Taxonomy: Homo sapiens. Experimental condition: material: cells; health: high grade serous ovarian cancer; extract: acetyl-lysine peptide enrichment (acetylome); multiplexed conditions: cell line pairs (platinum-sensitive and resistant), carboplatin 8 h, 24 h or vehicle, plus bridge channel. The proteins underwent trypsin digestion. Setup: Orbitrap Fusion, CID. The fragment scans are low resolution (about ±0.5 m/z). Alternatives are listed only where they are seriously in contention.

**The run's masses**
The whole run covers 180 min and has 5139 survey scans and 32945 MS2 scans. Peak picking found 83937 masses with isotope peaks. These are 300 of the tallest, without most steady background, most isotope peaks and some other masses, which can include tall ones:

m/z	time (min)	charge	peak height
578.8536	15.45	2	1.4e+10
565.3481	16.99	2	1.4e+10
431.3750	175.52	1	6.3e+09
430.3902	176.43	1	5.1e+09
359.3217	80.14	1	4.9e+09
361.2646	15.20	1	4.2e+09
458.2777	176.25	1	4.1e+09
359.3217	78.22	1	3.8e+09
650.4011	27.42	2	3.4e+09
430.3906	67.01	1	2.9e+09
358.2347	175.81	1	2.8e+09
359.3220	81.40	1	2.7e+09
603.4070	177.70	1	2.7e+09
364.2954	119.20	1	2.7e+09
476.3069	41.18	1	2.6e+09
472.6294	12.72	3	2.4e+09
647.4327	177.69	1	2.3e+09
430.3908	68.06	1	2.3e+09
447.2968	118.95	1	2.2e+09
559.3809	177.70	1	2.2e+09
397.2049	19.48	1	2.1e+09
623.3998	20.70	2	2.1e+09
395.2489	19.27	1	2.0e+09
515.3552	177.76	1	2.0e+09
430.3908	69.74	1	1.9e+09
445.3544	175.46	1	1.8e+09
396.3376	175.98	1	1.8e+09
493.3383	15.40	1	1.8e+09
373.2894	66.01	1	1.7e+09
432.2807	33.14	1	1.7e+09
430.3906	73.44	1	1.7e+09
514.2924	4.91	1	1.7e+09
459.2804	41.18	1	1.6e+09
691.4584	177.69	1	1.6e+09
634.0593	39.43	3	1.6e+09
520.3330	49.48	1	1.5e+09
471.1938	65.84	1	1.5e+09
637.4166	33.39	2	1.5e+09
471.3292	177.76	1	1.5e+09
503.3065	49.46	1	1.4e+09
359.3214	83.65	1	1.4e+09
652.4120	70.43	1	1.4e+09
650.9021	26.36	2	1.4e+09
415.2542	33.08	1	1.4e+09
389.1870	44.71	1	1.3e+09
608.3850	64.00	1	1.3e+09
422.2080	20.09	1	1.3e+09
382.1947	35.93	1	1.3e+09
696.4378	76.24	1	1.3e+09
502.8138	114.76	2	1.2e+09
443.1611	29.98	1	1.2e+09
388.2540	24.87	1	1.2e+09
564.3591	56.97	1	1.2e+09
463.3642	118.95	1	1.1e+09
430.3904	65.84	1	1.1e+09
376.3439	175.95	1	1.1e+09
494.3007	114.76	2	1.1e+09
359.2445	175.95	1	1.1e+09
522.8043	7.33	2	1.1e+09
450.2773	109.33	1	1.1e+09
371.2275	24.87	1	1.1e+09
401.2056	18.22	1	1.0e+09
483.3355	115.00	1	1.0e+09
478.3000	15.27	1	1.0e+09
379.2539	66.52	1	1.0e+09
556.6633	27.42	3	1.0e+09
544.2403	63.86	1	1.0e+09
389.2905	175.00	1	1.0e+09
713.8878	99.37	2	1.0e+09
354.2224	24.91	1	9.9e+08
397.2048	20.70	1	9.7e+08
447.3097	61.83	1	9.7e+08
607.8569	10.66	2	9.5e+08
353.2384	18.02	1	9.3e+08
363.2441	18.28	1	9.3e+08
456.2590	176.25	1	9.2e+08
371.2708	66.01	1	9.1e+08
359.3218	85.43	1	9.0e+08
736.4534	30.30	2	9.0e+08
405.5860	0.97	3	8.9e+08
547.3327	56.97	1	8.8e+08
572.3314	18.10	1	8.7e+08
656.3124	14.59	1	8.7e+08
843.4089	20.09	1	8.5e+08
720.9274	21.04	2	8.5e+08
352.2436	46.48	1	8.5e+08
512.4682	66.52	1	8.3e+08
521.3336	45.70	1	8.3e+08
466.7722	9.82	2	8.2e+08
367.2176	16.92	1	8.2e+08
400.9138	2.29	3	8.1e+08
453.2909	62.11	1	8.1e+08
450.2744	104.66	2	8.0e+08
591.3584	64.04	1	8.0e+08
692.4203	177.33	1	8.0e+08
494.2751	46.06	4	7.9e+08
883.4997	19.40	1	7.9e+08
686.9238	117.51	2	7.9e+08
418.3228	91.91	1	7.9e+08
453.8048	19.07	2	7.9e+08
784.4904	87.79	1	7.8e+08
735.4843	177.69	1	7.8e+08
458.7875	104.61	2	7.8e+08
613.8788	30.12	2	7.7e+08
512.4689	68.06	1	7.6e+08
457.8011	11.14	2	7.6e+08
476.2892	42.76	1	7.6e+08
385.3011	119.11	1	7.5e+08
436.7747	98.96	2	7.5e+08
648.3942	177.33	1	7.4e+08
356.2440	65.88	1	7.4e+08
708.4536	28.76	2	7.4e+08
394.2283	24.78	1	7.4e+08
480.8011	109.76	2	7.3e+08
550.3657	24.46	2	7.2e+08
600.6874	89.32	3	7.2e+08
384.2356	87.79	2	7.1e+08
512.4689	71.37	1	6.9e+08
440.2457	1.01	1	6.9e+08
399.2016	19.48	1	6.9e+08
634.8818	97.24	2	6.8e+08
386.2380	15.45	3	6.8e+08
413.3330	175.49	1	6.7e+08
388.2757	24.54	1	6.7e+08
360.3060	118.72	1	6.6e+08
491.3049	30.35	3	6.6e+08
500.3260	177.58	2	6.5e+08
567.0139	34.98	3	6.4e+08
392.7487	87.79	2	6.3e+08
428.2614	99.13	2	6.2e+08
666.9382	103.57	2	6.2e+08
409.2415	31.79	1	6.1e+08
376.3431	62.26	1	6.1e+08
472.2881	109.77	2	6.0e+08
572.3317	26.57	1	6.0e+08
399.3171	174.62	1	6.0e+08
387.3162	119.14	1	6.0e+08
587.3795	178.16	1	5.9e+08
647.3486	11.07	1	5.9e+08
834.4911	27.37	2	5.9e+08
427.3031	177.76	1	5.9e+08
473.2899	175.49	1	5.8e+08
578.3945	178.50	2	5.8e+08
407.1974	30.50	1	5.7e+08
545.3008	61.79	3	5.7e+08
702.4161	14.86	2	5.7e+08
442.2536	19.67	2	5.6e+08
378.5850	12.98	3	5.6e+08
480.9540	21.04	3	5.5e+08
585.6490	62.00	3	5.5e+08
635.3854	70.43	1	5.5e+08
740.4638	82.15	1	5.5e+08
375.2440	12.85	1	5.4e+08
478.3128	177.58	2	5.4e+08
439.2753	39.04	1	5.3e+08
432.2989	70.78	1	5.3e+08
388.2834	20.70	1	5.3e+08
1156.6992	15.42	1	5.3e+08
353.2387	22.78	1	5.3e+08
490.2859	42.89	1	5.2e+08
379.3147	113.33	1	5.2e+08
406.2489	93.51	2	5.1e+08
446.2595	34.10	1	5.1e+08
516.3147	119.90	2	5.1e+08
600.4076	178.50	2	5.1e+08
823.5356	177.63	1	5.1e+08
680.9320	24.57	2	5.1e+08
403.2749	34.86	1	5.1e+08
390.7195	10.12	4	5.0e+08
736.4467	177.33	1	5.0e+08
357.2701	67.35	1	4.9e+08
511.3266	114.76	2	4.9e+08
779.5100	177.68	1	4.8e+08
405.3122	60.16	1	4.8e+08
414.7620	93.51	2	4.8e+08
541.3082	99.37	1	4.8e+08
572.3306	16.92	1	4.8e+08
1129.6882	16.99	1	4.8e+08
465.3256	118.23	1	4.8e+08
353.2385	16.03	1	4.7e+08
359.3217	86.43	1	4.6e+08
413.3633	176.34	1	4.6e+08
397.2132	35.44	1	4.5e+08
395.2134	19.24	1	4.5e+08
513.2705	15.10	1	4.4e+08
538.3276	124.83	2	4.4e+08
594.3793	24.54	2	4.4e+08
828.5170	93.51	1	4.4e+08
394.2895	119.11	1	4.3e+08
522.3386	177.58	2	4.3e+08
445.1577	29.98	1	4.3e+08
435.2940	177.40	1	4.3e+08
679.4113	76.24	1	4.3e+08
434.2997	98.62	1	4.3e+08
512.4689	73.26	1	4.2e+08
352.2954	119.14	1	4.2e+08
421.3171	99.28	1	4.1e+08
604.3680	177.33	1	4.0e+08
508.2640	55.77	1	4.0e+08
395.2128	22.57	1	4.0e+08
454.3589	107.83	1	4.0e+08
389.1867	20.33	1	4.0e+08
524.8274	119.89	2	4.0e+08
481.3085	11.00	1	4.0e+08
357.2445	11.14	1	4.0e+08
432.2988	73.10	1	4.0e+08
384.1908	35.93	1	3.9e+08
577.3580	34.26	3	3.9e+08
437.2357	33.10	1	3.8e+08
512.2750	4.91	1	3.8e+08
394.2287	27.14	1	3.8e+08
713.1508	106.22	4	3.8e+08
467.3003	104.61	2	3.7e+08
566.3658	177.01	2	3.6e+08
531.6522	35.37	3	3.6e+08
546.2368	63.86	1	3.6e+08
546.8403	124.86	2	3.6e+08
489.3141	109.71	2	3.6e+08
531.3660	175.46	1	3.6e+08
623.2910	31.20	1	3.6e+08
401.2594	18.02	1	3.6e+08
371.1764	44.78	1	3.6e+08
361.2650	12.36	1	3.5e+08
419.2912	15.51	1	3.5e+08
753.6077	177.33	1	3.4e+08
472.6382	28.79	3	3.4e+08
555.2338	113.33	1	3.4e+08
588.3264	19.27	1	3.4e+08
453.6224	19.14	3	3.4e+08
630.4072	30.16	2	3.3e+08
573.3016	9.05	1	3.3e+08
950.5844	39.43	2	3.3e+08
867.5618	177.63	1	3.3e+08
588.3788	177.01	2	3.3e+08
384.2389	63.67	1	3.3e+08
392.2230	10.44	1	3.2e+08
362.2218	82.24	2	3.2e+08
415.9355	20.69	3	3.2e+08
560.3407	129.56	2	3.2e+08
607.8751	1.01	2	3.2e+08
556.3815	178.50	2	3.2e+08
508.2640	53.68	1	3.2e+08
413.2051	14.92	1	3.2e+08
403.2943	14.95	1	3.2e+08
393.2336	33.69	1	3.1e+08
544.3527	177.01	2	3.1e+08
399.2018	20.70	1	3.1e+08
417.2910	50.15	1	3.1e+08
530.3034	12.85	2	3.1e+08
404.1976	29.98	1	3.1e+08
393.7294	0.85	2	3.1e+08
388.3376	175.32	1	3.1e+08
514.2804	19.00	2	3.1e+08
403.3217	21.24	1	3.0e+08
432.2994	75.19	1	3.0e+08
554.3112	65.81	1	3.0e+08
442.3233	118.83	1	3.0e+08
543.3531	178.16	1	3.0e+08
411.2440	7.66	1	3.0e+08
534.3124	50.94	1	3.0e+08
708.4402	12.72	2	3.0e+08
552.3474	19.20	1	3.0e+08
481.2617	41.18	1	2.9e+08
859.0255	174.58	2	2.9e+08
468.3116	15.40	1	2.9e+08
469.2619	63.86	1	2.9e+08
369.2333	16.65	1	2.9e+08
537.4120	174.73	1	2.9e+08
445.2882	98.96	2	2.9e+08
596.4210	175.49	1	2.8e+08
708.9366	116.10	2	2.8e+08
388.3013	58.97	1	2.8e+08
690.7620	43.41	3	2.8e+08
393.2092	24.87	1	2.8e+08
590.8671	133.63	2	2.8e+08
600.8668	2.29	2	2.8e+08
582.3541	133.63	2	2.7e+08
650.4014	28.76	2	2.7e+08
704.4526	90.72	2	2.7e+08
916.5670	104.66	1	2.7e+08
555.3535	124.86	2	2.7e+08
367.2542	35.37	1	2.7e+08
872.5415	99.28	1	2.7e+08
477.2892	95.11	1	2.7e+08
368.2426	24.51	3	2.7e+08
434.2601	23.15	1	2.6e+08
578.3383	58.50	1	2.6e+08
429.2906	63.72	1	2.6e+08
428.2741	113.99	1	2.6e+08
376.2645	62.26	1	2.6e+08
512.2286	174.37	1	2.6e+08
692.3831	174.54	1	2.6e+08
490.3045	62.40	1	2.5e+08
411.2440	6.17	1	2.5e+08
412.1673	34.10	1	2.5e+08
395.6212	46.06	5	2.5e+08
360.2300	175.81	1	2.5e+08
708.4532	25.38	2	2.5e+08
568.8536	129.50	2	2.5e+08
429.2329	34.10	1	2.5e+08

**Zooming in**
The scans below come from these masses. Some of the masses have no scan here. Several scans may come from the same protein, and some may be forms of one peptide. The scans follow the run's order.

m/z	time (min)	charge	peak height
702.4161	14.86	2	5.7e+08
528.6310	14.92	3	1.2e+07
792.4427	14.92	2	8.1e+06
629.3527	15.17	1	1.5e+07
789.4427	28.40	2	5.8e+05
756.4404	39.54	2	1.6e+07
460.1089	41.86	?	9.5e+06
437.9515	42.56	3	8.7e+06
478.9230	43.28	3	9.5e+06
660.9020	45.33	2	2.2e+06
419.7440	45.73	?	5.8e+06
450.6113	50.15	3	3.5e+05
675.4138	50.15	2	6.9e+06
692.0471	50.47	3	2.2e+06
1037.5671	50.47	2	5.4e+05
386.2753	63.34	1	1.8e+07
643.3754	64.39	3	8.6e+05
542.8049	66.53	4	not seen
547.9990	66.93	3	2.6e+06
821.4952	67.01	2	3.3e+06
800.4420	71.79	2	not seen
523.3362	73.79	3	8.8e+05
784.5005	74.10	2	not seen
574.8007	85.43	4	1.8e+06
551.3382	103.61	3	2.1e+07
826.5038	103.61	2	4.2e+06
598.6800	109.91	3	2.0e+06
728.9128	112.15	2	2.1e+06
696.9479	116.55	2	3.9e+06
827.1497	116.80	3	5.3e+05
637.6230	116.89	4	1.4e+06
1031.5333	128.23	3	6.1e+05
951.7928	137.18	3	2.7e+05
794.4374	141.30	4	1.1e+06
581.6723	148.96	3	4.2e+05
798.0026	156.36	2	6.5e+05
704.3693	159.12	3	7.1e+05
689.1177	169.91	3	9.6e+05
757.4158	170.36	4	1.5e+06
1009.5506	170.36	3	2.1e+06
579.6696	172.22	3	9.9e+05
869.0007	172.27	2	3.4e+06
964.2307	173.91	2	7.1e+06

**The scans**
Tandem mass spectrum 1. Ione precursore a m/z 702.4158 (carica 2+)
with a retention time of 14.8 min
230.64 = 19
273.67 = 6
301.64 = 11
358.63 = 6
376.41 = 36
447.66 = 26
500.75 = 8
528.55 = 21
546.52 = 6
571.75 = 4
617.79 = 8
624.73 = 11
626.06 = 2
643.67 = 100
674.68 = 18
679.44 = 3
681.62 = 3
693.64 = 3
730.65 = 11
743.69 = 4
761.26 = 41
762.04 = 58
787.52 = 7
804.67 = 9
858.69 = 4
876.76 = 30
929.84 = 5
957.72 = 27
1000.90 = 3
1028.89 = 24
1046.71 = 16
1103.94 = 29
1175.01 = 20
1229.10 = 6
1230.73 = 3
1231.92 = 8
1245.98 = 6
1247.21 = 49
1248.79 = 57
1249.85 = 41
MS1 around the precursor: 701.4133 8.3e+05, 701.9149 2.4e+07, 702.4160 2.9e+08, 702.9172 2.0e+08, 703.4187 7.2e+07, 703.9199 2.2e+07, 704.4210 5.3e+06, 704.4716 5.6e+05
Assignment: unknown

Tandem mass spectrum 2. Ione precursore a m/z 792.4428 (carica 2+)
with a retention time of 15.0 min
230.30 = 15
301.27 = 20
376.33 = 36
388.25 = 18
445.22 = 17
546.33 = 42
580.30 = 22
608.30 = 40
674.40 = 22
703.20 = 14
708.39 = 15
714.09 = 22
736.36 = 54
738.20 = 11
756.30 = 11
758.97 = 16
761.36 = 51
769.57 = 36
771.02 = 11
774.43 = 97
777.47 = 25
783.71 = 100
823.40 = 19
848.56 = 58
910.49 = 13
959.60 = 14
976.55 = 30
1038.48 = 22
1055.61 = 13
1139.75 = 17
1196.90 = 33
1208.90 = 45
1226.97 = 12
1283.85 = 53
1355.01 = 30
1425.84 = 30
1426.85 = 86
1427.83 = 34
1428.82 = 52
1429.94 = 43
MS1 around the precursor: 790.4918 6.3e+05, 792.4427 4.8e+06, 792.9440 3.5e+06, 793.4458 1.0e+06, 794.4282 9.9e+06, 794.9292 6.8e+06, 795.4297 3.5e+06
Assignment: (tmt)-ASGYQSSQK(ac)K(tmt) (confidence 99%)
Protein: Hepatoma-derived growth factor (HDGF, P51858)
Peak annotations:
y1 376.33
y2 546.33
y3 674.40
y4 761.36
y5 848.56
y6 976.55
y7 1139.75
y8 1196.90
y9 1283.85
b1 301.27
b2 388.25
b3 445.22
b4 608.30
b5 736.36
b6 823.40
b7 910.49
b8 1038.48
y6-NH3 959.60
a4 580.30
a5 708.39
precursor-H2O^2 783.71

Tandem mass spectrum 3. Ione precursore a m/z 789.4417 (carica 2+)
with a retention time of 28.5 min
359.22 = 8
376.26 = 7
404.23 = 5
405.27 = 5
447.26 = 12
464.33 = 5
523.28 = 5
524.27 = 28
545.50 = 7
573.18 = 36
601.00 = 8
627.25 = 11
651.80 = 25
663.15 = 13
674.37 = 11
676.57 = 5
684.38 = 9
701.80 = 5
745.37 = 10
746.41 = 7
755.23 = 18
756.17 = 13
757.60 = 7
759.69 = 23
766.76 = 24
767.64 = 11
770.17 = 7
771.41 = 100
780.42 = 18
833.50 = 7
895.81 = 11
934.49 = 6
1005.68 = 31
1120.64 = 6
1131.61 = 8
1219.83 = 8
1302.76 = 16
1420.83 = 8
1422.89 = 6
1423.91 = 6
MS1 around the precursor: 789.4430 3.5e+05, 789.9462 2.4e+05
Assignment: (tmt)-EVDATSK(ac)EAK(tmt) (confidence 99%)
Protein: Craniofacial development protein 1 (CFDP1, Q9UEE9)
Peak annotations:
y1 376.26
y2 447.26
y5 833.50
y6 934.49
y7 1005.68
y8 1120.64
y9 1219.83
b1 359.22
b3 573.18
b5 745.37
b8 1131.61
a3 545.50
precursor-H2O^2 780.42

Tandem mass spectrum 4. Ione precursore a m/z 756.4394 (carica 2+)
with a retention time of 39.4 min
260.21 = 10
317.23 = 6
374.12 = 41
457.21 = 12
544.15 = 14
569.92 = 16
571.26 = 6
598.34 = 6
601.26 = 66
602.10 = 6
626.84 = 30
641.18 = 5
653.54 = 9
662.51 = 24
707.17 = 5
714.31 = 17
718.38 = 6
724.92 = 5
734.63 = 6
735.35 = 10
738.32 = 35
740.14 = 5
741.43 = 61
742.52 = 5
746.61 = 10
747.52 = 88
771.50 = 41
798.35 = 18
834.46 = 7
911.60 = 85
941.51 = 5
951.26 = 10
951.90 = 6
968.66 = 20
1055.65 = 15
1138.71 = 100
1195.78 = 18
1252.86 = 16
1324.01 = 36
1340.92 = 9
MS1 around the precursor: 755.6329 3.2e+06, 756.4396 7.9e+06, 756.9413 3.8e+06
Assignment: no confident match

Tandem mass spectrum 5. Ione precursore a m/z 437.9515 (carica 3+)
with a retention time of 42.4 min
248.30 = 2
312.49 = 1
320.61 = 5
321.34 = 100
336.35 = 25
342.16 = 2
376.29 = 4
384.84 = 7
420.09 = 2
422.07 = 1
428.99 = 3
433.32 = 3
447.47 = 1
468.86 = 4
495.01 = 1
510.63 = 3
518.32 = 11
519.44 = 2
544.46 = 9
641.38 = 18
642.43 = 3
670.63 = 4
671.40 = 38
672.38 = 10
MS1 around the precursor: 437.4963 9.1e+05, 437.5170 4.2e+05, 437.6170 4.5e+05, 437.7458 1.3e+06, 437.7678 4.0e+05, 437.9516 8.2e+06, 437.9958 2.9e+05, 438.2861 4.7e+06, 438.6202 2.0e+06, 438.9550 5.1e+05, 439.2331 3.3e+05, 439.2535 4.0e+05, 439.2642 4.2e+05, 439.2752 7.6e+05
Assignment: (tmt)-LLSQPPAK(tmt) (confidence 95%)
Protein: Histone-lysine N-methyltransferase, H3 lysine-36 specific (NSD1, Q96L73)
Peak annotations:
y1 376.29
y3 544.46
y4 641.38
y4^2 321.34
y6^2 428.99
b4 671.40
b4^2 336.35
b5^2 384.84
b6^2 433.32
b7^2 468.86
y4 M+1 642.43
b4 M+1 672.38

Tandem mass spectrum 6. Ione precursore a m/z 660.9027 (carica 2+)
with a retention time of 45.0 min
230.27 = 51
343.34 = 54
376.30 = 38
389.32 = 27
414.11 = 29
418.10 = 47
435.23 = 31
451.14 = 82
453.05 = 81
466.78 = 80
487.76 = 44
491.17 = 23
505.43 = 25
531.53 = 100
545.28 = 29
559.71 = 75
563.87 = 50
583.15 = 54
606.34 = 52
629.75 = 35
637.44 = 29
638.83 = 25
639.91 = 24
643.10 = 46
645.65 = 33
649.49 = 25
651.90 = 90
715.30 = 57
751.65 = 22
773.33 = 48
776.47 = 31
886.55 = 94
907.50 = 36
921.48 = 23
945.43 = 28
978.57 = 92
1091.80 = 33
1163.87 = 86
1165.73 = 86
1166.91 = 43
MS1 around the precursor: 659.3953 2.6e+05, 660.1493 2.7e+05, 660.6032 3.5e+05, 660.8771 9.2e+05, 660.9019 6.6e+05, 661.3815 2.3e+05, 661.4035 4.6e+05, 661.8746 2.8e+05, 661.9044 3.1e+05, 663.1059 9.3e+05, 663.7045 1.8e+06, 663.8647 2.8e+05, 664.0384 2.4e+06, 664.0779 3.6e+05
Assignment: (tmt)-IAMK(ac)ETK(tmt) (confidence 95%)
Protein: Brefeldin A-inhibited guanine nucleotide-exchange protein 2 (ARFGEF2, Q9Y6D5)
Peak annotations:
y1 376.30
y3 606.34
y4 776.47
y5 907.50
y6 978.57
b1 343.34
b3 545.28
b4 715.30
b6 945.43
precursor-H2O^2 651.90

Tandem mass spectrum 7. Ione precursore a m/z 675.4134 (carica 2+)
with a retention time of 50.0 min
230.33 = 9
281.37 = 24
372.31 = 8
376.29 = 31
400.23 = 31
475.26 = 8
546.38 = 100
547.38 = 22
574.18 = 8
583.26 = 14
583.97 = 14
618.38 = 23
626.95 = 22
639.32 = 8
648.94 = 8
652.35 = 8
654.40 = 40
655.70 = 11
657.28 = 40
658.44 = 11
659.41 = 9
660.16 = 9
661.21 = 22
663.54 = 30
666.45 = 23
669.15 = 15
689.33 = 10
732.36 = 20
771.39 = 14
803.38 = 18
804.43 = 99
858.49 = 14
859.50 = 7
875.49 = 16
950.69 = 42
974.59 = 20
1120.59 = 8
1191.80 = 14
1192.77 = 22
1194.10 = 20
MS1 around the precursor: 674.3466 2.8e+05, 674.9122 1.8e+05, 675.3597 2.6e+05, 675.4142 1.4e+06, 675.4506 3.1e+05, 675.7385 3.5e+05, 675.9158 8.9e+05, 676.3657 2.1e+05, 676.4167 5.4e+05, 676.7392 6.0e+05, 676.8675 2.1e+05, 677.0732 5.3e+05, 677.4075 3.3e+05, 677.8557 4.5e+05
Assignment: (tmt)-K(ac)FAADAVK(tmt) (confidence 99%)
Protein: Transaldolase (TALDO1, P37837)
Peak annotations:
y1 376.29
y2 475.26
y3 546.38
y5 732.36
y6 803.38
y7 950.69
b1 400.23
b2 547.38
b3 618.38
b4 689.33
b5 804.43
b6 875.49
b7 974.59
b6-NH3 858.49
a1 372.31
precursor-H2O^2 666.45
b6-NH3 M+1 859.50

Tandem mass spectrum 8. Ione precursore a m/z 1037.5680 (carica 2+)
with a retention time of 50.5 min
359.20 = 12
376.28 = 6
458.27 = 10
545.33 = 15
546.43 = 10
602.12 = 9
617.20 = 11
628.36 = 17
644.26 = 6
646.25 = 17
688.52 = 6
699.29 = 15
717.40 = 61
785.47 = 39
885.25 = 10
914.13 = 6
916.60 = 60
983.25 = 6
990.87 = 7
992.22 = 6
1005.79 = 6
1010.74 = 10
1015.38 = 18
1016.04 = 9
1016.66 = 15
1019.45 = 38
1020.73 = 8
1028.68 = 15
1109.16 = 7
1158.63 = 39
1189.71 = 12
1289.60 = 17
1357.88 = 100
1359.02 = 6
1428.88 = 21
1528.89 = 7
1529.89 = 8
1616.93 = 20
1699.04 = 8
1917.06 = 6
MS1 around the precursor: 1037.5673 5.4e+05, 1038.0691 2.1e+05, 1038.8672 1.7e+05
Assignment: (tmt)-EVSTAPAGTDMPAAK(ac)K(tmt) (confidence 99%)
Protein: Polycomb protein EED (EED, O75530)
Peak annotations:
y1 376.28
y2 546.43
y4 688.52
y5 785.47
y6 916.60
y9 1189.71
y11 1357.88
y12 1428.88
y13 1529.89
y14 1616.93
b1 359.20
b2 458.27
b3 545.33
b4 646.25
b5 717.40
b10 1158.63
b11 1289.60
b14 1528.89
b4-H2O 628.36
b5-H2O 699.29
precursor-H2O^2 1028.68
y11 M+1 1359.02

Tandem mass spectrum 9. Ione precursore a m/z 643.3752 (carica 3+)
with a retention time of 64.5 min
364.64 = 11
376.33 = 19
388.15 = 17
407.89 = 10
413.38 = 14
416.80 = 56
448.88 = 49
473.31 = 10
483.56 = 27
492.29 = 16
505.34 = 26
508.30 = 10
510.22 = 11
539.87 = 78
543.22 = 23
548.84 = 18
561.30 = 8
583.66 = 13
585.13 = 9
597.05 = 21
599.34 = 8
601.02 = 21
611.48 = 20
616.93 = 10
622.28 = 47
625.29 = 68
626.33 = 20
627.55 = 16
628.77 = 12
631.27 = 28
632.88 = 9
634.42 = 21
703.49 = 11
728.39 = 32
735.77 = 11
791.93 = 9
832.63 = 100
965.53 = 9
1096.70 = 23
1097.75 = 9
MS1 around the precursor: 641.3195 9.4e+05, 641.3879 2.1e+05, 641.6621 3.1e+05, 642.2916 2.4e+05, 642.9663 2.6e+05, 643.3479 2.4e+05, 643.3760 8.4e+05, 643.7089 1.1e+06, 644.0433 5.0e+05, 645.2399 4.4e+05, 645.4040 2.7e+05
Assignment: (tmt)-SLGK(ac)APASLPTEEK(tmt) (confidence 99%)
Protein: Histone-lysine N-methyltransferase, H3 lysine-36 specific (NSD1, Q96L73)
Peak annotations:
y1 376.33
y2 505.34
y3 634.42
y5 832.63
y5^2 416.80
y6^2 473.31
y9^2 601.02
b5 728.39
b6^2 413.38
b7^2 448.88
b8^2 492.29
b9 1096.70
b9^2 548.84
b8-H2O^2 483.56
b9-H2O^2 539.87
b12-H2O^2 703.49
b9 M+1 1097.75

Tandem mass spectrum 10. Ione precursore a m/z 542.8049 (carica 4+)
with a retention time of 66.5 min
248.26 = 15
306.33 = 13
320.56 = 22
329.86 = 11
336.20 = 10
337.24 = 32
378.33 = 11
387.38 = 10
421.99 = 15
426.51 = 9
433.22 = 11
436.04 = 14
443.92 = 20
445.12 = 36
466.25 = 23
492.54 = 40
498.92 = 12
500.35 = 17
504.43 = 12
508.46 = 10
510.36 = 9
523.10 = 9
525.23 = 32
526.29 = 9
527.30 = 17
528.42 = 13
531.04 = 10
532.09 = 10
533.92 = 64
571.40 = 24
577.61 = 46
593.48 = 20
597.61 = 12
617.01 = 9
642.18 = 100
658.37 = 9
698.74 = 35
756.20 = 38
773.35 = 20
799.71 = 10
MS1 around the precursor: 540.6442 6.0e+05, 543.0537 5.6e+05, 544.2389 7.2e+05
Assignment: (tmt)-AAQASDLEK(ac)IHLDEK(tmt) (confidence 99%)
Protein: Transaldolase (TALDO1, P37837)
Peak annotations:
y6^2 492.54
y7^2 577.61
y8^2 642.18
y9^2 698.74
y9^3 466.25
y10^2 756.20
y11^2 799.71
b3 500.35
b4 571.40
b5 658.37
b6 773.35
b7^2 443.92
b8^2 508.46
b9^2 593.48

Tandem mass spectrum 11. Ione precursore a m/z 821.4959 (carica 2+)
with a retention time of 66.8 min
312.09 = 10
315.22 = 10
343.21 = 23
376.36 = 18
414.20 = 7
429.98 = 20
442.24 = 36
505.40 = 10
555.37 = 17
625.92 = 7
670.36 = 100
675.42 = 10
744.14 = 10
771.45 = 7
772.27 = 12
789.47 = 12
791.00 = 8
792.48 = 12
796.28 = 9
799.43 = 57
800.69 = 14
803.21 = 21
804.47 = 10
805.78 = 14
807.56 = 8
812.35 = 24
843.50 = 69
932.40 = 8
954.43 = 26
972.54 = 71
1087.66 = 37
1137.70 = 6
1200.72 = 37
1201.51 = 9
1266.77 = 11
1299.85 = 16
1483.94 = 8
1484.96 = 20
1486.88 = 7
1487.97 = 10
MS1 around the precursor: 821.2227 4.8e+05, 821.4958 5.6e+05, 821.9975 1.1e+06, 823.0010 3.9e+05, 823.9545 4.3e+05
Assignment: (tmt)-LVIDEPAK(ac)EK(tmt) (confidence 99%)
Protein: Hepatoma-derived growth factor (HDGF, P51858)
Peak annotations:
y1 376.36
y2 505.40
y3 675.42
y5 843.50
y6 972.54
y7 1087.66
y8 1200.72
y9 1299.85
b1 343.21
b2 442.24
b3 555.37
b4 670.36
b5 799.43
b8 1137.70
b9 1266.77
y6-H2O 954.43
a1 315.22
a2 414.20
a5 771.45
precursor-H2O^2 812.35

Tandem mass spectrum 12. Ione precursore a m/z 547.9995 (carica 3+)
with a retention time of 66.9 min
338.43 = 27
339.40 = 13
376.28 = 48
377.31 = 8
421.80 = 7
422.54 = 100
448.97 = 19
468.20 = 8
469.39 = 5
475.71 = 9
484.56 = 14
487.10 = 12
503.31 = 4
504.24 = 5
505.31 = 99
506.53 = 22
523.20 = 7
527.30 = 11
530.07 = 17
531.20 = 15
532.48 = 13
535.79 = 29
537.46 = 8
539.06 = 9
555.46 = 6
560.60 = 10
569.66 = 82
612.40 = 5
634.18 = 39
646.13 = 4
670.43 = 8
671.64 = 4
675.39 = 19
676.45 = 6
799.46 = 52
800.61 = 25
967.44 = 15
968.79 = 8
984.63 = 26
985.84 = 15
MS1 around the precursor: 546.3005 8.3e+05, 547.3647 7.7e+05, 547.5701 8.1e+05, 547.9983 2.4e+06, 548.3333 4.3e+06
The same neutral mass as scan 11, at another charge and at about the same time. Shared peaks include scan 11's b3, b4, b5, y1, y2 and y3.
Assignment: (tmt)-LVIDEPAK(ac)EK(tmt) (confidence 99%)
Protein: Hepatoma-derived growth factor (HDGF, P51858)
Peak annotations:
y1 376.28
y2 505.31
y3 675.39
y3^2 338.43
y5^2 422.54
y6^2 487.10
b3 555.46
b4 670.43
b5 799.46
b6^2 448.97
b7 967.44
b7^2 484.56
b8^2 569.66
b9^2 634.18
b3-H2O 537.46
y1 M+1 377.31
y3 M+1 676.45
b5 M+1 800.61

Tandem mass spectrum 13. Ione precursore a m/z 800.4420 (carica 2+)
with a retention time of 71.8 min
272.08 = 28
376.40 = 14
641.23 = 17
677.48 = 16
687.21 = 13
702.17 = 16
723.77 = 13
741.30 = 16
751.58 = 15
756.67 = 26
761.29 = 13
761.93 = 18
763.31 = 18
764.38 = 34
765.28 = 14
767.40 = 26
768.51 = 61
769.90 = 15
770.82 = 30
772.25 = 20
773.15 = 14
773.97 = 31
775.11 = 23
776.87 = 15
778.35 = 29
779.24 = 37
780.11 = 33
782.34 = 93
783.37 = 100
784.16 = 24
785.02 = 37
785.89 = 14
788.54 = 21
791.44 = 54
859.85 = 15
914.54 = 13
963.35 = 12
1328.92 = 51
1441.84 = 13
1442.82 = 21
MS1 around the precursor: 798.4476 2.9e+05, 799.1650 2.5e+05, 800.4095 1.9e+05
Assignment: (tmt)-ELLTLDEK(ac)DPR (confidence 40%)
Protein: Small ribosomal subunit protein uS4 (RPS9, P46781), if the peptide is right
Peak annotations:
y2 272.08
b9 1328.92
y7 or b6 914.54
precursor-H2O^2 791.44

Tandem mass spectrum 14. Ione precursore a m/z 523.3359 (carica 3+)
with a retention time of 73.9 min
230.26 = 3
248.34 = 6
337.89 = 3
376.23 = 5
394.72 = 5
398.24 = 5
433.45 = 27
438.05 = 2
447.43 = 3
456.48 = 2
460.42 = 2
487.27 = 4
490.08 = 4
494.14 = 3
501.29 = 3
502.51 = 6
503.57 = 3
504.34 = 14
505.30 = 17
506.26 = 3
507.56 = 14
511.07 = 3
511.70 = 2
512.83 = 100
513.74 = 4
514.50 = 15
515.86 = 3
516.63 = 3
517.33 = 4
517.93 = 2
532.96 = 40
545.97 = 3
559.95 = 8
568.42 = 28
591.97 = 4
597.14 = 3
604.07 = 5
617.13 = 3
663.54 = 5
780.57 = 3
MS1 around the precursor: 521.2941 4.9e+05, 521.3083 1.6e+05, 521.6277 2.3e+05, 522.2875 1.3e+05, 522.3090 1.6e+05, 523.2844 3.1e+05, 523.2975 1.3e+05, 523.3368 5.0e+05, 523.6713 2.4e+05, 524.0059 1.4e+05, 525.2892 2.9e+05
Assignment: (tmt)-ILGPGLNK(ac)AGK(tmt) (confidence 99%)
Protein: Large ribosomal subunit protein uL1 (RPL10A, P62906)
Peak annotations:
y1 376.23
y2 433.45
y3 504.34
b2 456.48
b6 780.57
b8^2 532.96
b9^2 568.42
b10^2 597.14

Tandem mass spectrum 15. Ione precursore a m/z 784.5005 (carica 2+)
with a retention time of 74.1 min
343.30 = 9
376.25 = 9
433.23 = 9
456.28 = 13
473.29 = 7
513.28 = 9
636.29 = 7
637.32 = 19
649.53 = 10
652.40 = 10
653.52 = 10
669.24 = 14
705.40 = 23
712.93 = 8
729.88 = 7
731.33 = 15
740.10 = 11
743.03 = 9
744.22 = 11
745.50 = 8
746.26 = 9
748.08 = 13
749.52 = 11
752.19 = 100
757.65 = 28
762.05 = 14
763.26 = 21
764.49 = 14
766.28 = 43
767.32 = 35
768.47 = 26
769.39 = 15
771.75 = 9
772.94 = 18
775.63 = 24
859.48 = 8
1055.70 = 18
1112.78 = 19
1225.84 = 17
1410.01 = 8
Same neutral mass as scan 14, at another charge and at about the same time. Shared peaks include scan 14's b2, y1 and y2.
Assignment: (tmt)-ILGPGLNK(ac)AGK(tmt) (confidence 99%)
Protein: Large ribosomal subunit protein uL1 (RPL10A, P62906)
Peak annotations:
y1 376.25
y2 433.23
y8 1055.70
y9 1112.78
y10 1225.84
b1 343.30
b2 456.28
b3 513.28
b5-H2O 649.53
precursor-H2O^2 775.63

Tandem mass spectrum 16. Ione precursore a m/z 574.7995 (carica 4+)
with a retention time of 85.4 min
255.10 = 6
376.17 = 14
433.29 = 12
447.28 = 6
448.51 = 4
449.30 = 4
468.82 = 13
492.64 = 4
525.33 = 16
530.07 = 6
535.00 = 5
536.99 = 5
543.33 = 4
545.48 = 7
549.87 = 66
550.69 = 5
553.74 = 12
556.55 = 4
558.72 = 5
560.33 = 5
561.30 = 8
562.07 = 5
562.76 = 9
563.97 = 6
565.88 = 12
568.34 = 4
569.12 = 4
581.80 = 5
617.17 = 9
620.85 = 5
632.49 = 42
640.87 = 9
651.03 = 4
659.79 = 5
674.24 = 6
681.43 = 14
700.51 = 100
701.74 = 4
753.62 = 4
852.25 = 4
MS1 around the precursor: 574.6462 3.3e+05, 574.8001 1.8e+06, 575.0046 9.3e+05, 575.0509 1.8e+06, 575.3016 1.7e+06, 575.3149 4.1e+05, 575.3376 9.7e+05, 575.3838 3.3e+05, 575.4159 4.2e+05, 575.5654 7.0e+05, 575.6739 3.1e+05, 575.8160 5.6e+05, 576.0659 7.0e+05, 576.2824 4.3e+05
Assignment: no confident match

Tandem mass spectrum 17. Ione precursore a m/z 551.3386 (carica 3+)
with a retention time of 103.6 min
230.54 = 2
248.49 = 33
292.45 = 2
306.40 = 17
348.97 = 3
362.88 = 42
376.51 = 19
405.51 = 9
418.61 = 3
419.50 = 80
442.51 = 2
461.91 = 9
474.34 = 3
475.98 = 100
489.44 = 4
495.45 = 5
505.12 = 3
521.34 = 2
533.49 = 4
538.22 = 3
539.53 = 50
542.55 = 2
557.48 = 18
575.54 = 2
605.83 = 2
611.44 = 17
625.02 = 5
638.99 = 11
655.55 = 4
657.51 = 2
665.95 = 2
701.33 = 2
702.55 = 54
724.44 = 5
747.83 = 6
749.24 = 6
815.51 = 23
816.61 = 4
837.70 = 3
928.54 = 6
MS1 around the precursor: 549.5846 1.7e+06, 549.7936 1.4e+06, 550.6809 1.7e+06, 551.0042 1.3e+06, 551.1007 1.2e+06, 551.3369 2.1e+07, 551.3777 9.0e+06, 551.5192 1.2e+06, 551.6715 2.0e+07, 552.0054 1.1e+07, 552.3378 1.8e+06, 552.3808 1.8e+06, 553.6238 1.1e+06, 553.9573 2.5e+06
Assignment: (tmt)-MIHILLYYK(tmt) (confidence 99%)
Protein: 26S proteasome non-ATPase regulatory subunit 10 (PSMD10, O75832)
Peak annotations:
y1 376.51
y2 539.53
y3 702.55
y4 815.51
y5 928.54
b2 474.34
b3 611.44
b3^2 306.40
b4 724.44
b4^2 362.88
b5 837.70
b5^2 419.50
b6^2 475.98
b7^2 557.48
b8^2 638.99
y4 M+1 816.61

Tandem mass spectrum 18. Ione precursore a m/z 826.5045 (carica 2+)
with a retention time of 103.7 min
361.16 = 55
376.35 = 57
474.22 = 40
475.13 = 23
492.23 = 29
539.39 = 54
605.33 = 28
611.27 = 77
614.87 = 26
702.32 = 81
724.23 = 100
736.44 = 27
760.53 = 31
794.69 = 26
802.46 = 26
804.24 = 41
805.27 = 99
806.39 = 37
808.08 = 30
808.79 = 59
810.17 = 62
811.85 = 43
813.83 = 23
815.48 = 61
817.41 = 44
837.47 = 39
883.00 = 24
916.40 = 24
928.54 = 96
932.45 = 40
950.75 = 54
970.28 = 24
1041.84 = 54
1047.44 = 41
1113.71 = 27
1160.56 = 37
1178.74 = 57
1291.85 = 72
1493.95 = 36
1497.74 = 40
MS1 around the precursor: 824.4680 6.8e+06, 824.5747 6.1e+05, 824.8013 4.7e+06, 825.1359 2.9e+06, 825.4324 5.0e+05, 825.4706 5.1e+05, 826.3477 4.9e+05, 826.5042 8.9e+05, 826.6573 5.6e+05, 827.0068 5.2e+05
The same neutral mass as scan 17, at another charge and at about the same time. Shared peaks include scan 17's b3, b4, b5, y1, y2, y3, y4 and y5.
Assignment: (tmt)-MIHILLYYK(tmt) (confidence 99%)
Protein: 26S proteasome non-ATPase regulatory subunit 10 (PSMD10, O75832)
Peak annotations:
y1 376.35
y2 539.39
y3 702.32
y4 815.48
y5 928.54
y6 1041.84
y7 1178.74
y8 1291.85
b1 361.16
b2 474.22
b3 611.27
b4 724.23
b5 837.47
b6 950.75
b7 1113.71
precursor-H2O^2 817.41

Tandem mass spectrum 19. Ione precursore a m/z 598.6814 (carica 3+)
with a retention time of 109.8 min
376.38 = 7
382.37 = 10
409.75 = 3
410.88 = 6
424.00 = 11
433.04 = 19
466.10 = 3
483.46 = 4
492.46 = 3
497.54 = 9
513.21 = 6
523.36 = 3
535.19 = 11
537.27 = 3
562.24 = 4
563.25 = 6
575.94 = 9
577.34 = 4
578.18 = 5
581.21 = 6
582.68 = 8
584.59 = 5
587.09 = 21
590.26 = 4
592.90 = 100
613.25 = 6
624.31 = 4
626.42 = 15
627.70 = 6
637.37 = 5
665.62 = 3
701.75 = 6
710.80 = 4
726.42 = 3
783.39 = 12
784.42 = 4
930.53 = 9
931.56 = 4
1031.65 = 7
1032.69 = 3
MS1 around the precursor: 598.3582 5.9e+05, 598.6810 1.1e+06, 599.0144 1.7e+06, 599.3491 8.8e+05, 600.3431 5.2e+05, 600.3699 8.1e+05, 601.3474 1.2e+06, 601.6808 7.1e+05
Assignment: (tmt)-LVALHTFGLFYQR (confidence 99%)
Protein: Serine protease FAM111B (FAM111B, Q6SJ93)
Peak annotations:
y4 613.25
y6 783.39
y7 930.53
y8 1031.65
b3 513.21
b4 626.42
b5^2 382.37
b6^2 433.04
b8^2 535.19
y9-H2O^2 575.94
b6-H2O^2 424.00
b7-H2O^2 497.54
precursor-H2O^3 592.90
y6 M+1 784.42
y7 M+1 931.56
y8 M+1 1032.69

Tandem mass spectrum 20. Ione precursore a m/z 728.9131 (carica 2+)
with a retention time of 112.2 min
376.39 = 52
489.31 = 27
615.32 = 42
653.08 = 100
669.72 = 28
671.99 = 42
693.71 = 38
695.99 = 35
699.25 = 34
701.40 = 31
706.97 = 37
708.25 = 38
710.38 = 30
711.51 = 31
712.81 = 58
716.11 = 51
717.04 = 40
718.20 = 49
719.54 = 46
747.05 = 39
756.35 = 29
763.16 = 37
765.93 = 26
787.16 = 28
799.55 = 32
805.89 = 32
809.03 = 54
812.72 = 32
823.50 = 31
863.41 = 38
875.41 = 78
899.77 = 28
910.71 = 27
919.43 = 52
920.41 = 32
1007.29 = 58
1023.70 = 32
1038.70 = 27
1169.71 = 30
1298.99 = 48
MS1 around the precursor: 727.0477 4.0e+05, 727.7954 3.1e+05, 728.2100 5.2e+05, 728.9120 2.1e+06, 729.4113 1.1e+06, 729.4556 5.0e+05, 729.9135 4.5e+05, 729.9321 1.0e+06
Assignment: (tmt)-GFLSLQYMIR (confidence 99%)
Protein: Cell cycle checkpoint protein RAD1 (RAD1, O60671)
Peak annotations:
y5 710.38
y6 823.50
y7 910.71
y8 1023.70
b6 875.41
b7 1038.70
b8 1169.71
precursor-H2O^2 719.54

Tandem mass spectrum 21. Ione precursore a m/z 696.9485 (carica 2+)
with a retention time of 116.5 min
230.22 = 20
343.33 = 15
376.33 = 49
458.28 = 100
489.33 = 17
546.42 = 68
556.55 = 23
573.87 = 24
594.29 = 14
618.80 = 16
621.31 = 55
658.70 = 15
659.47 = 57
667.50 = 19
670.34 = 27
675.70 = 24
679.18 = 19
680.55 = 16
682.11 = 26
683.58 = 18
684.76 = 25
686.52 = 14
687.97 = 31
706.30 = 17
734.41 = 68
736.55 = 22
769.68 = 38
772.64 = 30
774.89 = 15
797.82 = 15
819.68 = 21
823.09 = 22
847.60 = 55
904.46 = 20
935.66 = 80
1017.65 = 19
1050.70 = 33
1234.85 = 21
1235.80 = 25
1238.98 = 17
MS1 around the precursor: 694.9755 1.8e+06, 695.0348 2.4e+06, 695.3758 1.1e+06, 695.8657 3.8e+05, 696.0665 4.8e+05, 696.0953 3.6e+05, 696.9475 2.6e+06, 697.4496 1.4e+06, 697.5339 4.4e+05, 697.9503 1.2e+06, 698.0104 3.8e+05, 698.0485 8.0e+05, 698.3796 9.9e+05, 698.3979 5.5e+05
Assignment: (tmt)-LDYILGLK(tmt) (confidence 99%)
Protein: Small ribosomal subunit protein uS4 (RPS9, P46781)
Peak annotations:
y1 376.33
y2 489.33
y3 546.42
y4 659.47
y5 772.64
y6 935.66
y7 1050.70
b1 343.33
b2 458.28
b3 621.31
b4 734.41
b5 847.60
b6 904.46
b7 1017.65
precursor-H2O^2 687.97

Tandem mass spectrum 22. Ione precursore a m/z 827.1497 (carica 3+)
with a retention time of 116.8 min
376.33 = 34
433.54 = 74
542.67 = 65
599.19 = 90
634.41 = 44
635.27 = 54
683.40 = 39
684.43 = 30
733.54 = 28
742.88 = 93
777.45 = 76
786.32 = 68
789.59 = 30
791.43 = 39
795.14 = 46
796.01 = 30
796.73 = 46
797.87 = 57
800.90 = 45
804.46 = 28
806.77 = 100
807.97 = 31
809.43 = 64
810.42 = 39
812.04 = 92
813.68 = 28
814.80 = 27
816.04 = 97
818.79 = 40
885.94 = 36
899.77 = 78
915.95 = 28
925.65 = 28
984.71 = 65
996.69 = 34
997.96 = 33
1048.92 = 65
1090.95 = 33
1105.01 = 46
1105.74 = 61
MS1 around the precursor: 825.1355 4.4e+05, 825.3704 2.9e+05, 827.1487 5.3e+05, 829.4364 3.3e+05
Assignment: (tmt)-K(tmt)YDAFLASESLIK(ac)QIPR (confidence 99%)
Protein: Large ribosomal subunit protein uL1 (RPL10A, P62906)
Peak annotations:
y5 683.40
y6 796.73
y8 996.69
b3^2 433.54
b7^2 634.41
b9^2 742.88
b10^2 786.32
b15^2 1105.01
b9-H2O^2 or b2-NH3 733.54

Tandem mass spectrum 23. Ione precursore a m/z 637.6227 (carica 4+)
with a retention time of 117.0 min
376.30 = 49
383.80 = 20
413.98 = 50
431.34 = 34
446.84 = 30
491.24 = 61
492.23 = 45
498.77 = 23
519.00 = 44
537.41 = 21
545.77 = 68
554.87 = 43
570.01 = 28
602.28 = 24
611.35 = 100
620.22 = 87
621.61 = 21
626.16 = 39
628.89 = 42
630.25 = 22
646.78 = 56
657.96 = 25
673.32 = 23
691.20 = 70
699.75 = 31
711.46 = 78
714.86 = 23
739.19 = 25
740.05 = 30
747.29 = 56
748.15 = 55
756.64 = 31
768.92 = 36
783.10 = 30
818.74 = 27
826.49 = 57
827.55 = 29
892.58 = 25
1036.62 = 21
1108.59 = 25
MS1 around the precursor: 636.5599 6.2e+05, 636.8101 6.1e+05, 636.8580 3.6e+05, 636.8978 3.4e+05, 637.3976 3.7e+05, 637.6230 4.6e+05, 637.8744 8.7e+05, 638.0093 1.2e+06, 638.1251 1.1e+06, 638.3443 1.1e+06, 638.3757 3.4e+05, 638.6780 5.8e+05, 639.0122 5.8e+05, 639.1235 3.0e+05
Assignment: (tmt)-EVPASAQASGK(ac)TLPIPVQITLR (confidence 90%)
Protein: Histone acetyltransferase KAT5 (KAT5, Q92993)
Peak annotations:
y5 630.25
y7 826.49
y9 1036.62
y13^2 739.19
y14^2 783.10
y15^2 818.74
b12^2 699.75
b13^2 756.64
b4 or y11^2 626.16
y7 M+1 827.55

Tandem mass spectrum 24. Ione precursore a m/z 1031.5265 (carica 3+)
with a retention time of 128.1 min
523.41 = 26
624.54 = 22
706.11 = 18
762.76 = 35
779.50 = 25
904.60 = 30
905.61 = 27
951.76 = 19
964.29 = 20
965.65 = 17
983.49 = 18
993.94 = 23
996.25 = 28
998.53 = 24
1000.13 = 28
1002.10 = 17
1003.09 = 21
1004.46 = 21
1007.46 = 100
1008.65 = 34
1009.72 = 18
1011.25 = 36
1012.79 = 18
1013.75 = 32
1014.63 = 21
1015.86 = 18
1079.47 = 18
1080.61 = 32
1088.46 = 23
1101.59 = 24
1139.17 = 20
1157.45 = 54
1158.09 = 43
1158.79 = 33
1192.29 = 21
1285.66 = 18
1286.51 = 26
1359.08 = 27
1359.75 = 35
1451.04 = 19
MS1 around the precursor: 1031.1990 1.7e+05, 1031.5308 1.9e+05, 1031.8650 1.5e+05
Assignment: (tmt)-LPSTGEGTQ(deam)FYLFENVDNAQQFK(tmt) (confidence 45%)
Protein: Heme oxygenase 2 (HMOX2, P30519), if the peptide is right
Peak annotations:
y2 523.41
y4 779.50
y7 1079.47
b9 1101.59
b12^2 762.76
b16^2 1007.46
b19^2 1157.45
b21^2 1285.66
b22^2 1359.08
b16-H2O^2 998.53

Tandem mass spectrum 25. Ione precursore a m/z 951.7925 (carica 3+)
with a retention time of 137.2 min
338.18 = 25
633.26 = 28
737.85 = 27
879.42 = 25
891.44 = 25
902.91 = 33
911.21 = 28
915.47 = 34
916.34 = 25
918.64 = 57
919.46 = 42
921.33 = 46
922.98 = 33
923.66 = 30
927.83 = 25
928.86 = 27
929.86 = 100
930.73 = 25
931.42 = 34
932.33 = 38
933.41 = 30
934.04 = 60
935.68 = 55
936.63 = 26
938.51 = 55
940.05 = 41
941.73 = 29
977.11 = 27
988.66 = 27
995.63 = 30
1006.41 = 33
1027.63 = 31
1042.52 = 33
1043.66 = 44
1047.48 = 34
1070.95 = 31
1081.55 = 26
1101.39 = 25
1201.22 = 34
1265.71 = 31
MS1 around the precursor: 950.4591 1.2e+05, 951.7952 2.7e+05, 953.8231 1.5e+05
Assignment: (tmt)-NYQFFIGENMNPDGM(ox)VALLDYR at M+1 (confidence 60%)
Protein: Translationally-controlled tumor protein (TPT1, P13693), if the peptide is right
Peak annotations:
y2 338.18
y11 1265.71
y11^2 633.26
b6 1042.52
b14^2 928.86
b7-H2O 1081.55
b13-H2O^2 891.44

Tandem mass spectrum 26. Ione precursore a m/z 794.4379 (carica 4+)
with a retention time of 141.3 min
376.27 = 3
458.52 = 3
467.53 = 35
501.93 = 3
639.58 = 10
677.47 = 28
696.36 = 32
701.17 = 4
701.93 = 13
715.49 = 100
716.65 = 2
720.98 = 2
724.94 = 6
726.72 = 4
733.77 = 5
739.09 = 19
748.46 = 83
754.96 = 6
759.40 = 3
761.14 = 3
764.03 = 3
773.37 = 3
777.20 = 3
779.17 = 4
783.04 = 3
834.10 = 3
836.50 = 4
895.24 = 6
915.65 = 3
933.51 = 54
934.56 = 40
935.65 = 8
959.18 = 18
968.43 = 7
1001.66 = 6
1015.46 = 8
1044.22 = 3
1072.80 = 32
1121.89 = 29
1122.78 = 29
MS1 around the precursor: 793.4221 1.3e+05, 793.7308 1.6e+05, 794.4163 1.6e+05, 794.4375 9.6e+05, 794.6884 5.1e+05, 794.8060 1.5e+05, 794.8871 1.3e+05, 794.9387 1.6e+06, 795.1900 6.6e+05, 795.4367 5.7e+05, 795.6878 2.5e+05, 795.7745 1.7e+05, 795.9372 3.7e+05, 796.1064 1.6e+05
Assignment: (tmt)-NYTLVTVFGNLHQAQLGGVPGTYQLVR (confidence 60%)
Protein: Nuclear pore complex protein Nup93 (NUP93, Q8N1F7), if the peptide is right
Peak annotations:
y7 836.50
y8 933.51
y8^2 467.53
b19^2 1121.89
y8-H2O 915.65
b16^2 or y9-NH3 1015.46
y8 M+1 934.56

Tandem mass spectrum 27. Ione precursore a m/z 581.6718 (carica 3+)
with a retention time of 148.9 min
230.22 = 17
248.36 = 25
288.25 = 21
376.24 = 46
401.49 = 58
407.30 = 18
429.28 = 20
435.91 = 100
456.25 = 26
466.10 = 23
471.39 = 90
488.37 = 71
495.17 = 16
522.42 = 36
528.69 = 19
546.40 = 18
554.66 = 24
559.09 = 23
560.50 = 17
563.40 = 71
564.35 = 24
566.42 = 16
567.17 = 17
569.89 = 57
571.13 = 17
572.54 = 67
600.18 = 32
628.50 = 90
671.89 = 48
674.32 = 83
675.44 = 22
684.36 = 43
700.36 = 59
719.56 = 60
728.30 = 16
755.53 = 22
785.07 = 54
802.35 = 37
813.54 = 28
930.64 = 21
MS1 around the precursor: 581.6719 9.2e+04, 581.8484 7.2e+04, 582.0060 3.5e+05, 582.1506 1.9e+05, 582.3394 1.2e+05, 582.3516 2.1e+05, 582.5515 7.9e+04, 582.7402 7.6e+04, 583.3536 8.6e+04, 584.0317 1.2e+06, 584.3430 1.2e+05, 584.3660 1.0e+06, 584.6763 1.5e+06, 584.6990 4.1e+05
Assignment: (tmt)-DILEIGAQWSILR (confidence 99%)
Protein: 26S proteasome non-ATPase regulatory subunit 8 (PSMD8, P48556)
Peak annotations:
y2 288.25
y4 488.37
y5 674.32
y6 802.35
y8 930.64
y8^2 466.10
y9^2 522.42
b5 813.54
b5^2 407.30
b6^2 435.91
b7^2 471.39
b9^2 628.50
b10^2 671.89
b11^2 728.30
b12^2 785.07
b11-H2O^2 719.56
y3 or y6^2 401.49
b4 or y12^2 700.36
y5 M+1 675.44

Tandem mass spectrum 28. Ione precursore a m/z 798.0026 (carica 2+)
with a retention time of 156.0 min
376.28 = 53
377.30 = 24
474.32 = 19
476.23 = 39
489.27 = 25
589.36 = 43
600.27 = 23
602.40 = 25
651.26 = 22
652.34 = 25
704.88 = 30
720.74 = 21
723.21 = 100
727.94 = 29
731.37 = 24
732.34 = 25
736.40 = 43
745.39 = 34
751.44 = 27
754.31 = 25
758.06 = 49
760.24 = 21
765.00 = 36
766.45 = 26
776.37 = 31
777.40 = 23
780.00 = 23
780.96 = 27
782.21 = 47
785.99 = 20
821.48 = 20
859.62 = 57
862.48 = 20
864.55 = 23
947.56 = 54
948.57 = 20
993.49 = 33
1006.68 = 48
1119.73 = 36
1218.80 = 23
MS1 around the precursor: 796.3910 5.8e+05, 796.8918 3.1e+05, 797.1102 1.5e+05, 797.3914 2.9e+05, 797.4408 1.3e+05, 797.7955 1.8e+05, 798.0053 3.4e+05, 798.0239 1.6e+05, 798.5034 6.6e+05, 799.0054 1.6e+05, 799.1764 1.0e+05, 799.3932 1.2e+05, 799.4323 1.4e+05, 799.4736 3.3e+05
Assignment: (tmt)-FVLFGAEILK(tmt) (confidence 99%)
Protein: Transaldolase (TALDO1, P37837)
Peak annotations:
y1 376.28
y2 489.27
y3 602.40
y4 731.37
y6 859.62
y7 1006.68
y8 1119.73
y9 1218.80
b2 476.23
b3 589.36
b4 736.40
b6 864.55
b7 993.49

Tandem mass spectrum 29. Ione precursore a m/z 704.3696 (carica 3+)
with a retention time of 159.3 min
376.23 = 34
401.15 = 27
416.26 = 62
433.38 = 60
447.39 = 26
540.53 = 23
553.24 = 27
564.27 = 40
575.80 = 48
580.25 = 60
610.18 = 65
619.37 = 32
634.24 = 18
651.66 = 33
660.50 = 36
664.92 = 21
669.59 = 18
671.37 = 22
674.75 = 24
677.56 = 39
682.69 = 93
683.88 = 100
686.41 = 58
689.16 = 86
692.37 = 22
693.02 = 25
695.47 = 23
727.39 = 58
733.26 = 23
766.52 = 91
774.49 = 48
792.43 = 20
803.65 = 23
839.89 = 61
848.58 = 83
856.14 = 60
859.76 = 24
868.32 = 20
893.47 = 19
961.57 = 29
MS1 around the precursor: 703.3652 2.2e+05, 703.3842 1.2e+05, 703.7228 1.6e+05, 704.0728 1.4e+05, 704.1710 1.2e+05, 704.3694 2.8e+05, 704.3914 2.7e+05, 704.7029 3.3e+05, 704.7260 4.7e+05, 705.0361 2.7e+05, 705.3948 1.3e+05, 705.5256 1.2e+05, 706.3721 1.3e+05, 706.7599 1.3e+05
Assignment: (tmt)-ADPGHWWASFFFGK(tmt) (confidence 99%)
Protein: Pancreatic progenitor cell differentiation and proliferation factor (PPDPF, Q9H3Y8)
Peak annotations:
y1 376.23
y2 433.38
y3 580.25
y4 727.39
y6 961.57
y12^2 848.58
b2 416.26
b6 893.47
b6^2 447.39
b7^2 540.53
b8^2 575.80
b9^2 619.37
b10^2 693.02
b11^2 766.52
b12^2 839.89
b13^2 868.32

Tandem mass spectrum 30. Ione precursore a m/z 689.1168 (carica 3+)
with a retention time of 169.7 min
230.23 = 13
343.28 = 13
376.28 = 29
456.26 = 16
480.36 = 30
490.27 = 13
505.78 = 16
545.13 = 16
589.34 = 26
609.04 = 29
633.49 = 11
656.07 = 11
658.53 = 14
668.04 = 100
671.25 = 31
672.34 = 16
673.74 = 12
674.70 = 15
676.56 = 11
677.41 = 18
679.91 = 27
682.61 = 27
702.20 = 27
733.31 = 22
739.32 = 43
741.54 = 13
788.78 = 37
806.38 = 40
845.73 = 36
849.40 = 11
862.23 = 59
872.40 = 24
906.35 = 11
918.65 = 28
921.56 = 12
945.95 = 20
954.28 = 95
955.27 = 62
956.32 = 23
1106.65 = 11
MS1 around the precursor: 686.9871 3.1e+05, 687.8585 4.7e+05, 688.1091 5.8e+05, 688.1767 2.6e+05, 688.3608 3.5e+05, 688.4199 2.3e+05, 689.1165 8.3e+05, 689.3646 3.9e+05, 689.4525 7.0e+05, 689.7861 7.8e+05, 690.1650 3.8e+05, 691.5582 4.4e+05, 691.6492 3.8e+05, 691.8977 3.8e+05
Assignment: (tmt)-LFVLFGAEILK(tmt)K(tmt) (confidence 99%)
Protein: Transaldolase (TALDO1, P37837)
Peak annotations:
y1 376.28
y2 733.31
y7^2 609.04
y8^2 682.61
y9^2 739.32
y10^2 788.78
y11^2 862.23
b1 343.28
b2 490.27
b3 589.34
b4 702.20
b5 849.40
b6 906.35
b8 1106.65
b11^2 845.73
b7-H2O^2 or y4^2 480.36

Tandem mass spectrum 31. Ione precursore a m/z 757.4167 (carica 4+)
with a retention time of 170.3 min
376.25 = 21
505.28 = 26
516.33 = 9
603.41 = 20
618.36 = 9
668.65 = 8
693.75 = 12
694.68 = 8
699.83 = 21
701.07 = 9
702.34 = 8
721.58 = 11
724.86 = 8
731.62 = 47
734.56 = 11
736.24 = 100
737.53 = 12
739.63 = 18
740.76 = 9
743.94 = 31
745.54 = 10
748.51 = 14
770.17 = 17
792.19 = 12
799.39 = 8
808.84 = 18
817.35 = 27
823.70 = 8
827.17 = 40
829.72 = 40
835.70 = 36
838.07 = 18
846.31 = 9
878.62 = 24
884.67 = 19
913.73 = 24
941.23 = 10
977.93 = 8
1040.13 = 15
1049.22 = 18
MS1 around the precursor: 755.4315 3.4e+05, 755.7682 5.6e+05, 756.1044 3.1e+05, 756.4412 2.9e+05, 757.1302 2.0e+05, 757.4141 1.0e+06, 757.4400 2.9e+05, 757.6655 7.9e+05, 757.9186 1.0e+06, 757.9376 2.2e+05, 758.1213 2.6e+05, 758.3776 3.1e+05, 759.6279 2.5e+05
Assignment: (tmt)-NLVLTGFSHIDLIDLDTIDVSNLNR (confidence 90%)
Protein: SUMO-activating enzyme subunit 2 (UBA2, Q9UBT2)
Peak annotations:
y5 603.41
y6 702.34
y7 817.35
y13^2 743.94
b14^2 884.67
b15^2 941.23
b17^2 1049.22
b17-H2O^2 1040.13
y9^2 or y4 516.33
b5 or b12^2 770.17
a6 or y7-H2O 799.39
b13^2 or b6 827.17

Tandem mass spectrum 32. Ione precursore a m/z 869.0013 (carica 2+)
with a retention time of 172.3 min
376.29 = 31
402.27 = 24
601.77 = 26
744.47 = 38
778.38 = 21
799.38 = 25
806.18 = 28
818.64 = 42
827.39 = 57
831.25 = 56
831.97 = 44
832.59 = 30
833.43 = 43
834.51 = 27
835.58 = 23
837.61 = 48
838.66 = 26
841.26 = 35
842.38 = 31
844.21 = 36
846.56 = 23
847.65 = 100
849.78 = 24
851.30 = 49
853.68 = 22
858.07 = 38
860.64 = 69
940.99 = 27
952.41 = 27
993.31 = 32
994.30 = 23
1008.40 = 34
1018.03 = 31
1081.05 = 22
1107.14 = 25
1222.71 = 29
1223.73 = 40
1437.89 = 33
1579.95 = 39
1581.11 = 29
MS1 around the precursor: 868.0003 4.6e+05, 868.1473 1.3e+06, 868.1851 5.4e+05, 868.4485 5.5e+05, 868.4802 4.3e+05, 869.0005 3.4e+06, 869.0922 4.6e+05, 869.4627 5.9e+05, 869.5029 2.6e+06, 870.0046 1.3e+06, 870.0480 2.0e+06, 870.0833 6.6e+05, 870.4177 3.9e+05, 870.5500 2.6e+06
Assignment: (tmt)-ATLTQMLNVIFTR (confidence 90%)
Protein: Brefeldin A-inhibited guanine nucleotide-exchange protein 2 (ARFGEF2, Q9Y6D5)
Peak annotations:
y8 993.31
y10 1222.71
b2 402.27
b5 744.47
y8 M+1 994.30

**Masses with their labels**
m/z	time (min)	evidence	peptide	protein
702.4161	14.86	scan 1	unknown	-
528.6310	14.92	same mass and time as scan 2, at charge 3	(tmt)-ASGYQSSQK(ac)K(tmt)	HDGF
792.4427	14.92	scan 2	(tmt)-ASGYQSSQK(ac)K(tmt)	HDGF
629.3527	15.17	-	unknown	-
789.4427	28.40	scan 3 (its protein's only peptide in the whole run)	(tmt)-EVDATSK(ac)EAK(tmt)	CFDP1 (rests on one peptide)
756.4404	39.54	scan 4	unknown	-
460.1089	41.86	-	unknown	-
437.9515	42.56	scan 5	(tmt)-LLSQPPAK(tmt)	NSD1
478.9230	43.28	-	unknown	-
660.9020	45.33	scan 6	(tmt)-IAMK(ac)ETK(tmt)	ARFGEF2
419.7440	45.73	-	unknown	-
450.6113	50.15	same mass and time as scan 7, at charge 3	(tmt)-K(ac)FAADAVK(tmt)	TALDO1
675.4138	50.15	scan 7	(tmt)-K(ac)FAADAVK(tmt)	TALDO1
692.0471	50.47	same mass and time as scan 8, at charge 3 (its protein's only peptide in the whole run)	(tmt)-EVSTAPAGTDMPAAK(ac)K(tmt)	EED (rests on one peptide)
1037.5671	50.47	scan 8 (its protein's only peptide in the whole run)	(tmt)-EVSTAPAGTDMPAAK(ac)K(tmt)	EED (rests on one peptide)
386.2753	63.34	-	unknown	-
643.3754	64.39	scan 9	(tmt)-SLGK(ac)APASLPTEEK(tmt)	NSD1
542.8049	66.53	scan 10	(tmt)-AAQASDLEK(ac)IHLDEK(tmt)	TALDO1
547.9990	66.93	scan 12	(tmt)-LVIDEPAK(ac)EK(tmt)	HDGF
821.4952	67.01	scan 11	(tmt)-LVIDEPAK(ac)EK(tmt)	HDGF
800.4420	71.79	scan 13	(tmt)-ELLTLDEK(ac)DPR (only a guess)	RPS9, if the peptide is right
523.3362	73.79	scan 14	(tmt)-ILGPGLNK(ac)AGK(tmt)	RPL10A
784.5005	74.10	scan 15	(tmt)-ILGPGLNK(ac)AGK(tmt)	RPL10A
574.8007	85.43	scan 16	unknown	-
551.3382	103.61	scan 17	(tmt)-MIHILLYYK(tmt)	PSMD10
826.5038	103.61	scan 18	(tmt)-MIHILLYYK(tmt)	PSMD10
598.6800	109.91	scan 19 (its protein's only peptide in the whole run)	(tmt)-LVALHTFGLFYQR	FAM111B (rests on one peptide)
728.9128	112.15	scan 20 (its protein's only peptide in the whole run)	(tmt)-GFLSLQYMIR	RAD1 (rests on one peptide)
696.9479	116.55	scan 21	(tmt)-LDYILGLK(tmt)	RPS9
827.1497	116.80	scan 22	(tmt)-K(tmt)YDAFLASESLIK(ac)QIPR	RPL10A
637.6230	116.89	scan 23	(tmt)-EVPASAQASGK(ac)TLPIPVQITLR	KAT5
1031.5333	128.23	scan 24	(tmt)-LPSTGEGTQ(deam)FYLFENVDNAQQFK(tmt) (only a guess)	HMOX2, if the peptide is right
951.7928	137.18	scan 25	(tmt)-NYQFFIGENMNPDGM(ox)VALLDYR at M+1 (uncertain)	TPT1, if the peptide is right
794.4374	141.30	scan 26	(tmt)-NYTLVTVFGNLHQAQLGGVPGTYQLVR (uncertain)	NUP93, if the peptide is right
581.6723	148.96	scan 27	(tmt)-DILEIGAQWSILR	PSMD8
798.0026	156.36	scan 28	(tmt)-FVLFGAEILK(tmt)	TALDO1
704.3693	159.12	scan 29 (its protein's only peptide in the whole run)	(tmt)-ADPGHWWASFFFGK(tmt)	PPDPF (rests on one peptide)
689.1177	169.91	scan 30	(tmt)-LFVLFGAEILK(tmt)K(tmt)	TALDO1
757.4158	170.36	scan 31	(tmt)-NLVLTGFSHIDLIDLDTIDVSNLNR	UBA2
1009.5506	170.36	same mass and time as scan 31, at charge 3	(tmt)-NLVLTGFSHIDLIDLDTIDVSNLNR	UBA2
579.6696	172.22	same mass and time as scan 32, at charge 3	(tmt)-ATLTQMLNVIFTR	ARFGEF2
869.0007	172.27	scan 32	(tmt)-ATLTQMLNVIFTR	ARFGEF2
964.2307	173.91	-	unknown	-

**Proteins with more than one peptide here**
- Scans 2, 11 and 12: 2 peptides of Hepatoma-derived growth factor (HDGF, P51858). These scans cover residues 97-106 and 139-148 of its 240 residues.
- Scans 5 and 9: 2 peptides of Histone-lysine N-methyltransferase, H3 lysine-36 specific (NSD1, Q96L73). These scans cover residues 2538-2545 and 2602-2615 of its 2696 residues.
- Scans 6 and 32: 2 peptides of Brefeldin A-inhibited guanine nucleotide-exchange protein 2 (ARFGEF2, Q9Y6D5). These scans cover residues 184-196 and 827-833 of its 1785 residues.
- Scans 7, 10, 28 and 30: 4 peptides of Transaldolase (TALDO1, P37837). These scans cover residues 87-98, 278-292 and 314-321 of its 337 residues.
- Scans 14, 15 and 22: 2 peptides of Large ribosomal subunit protein uL1 (RPL10A, P62906). These scans cover residues 106-133 of its 217 residues.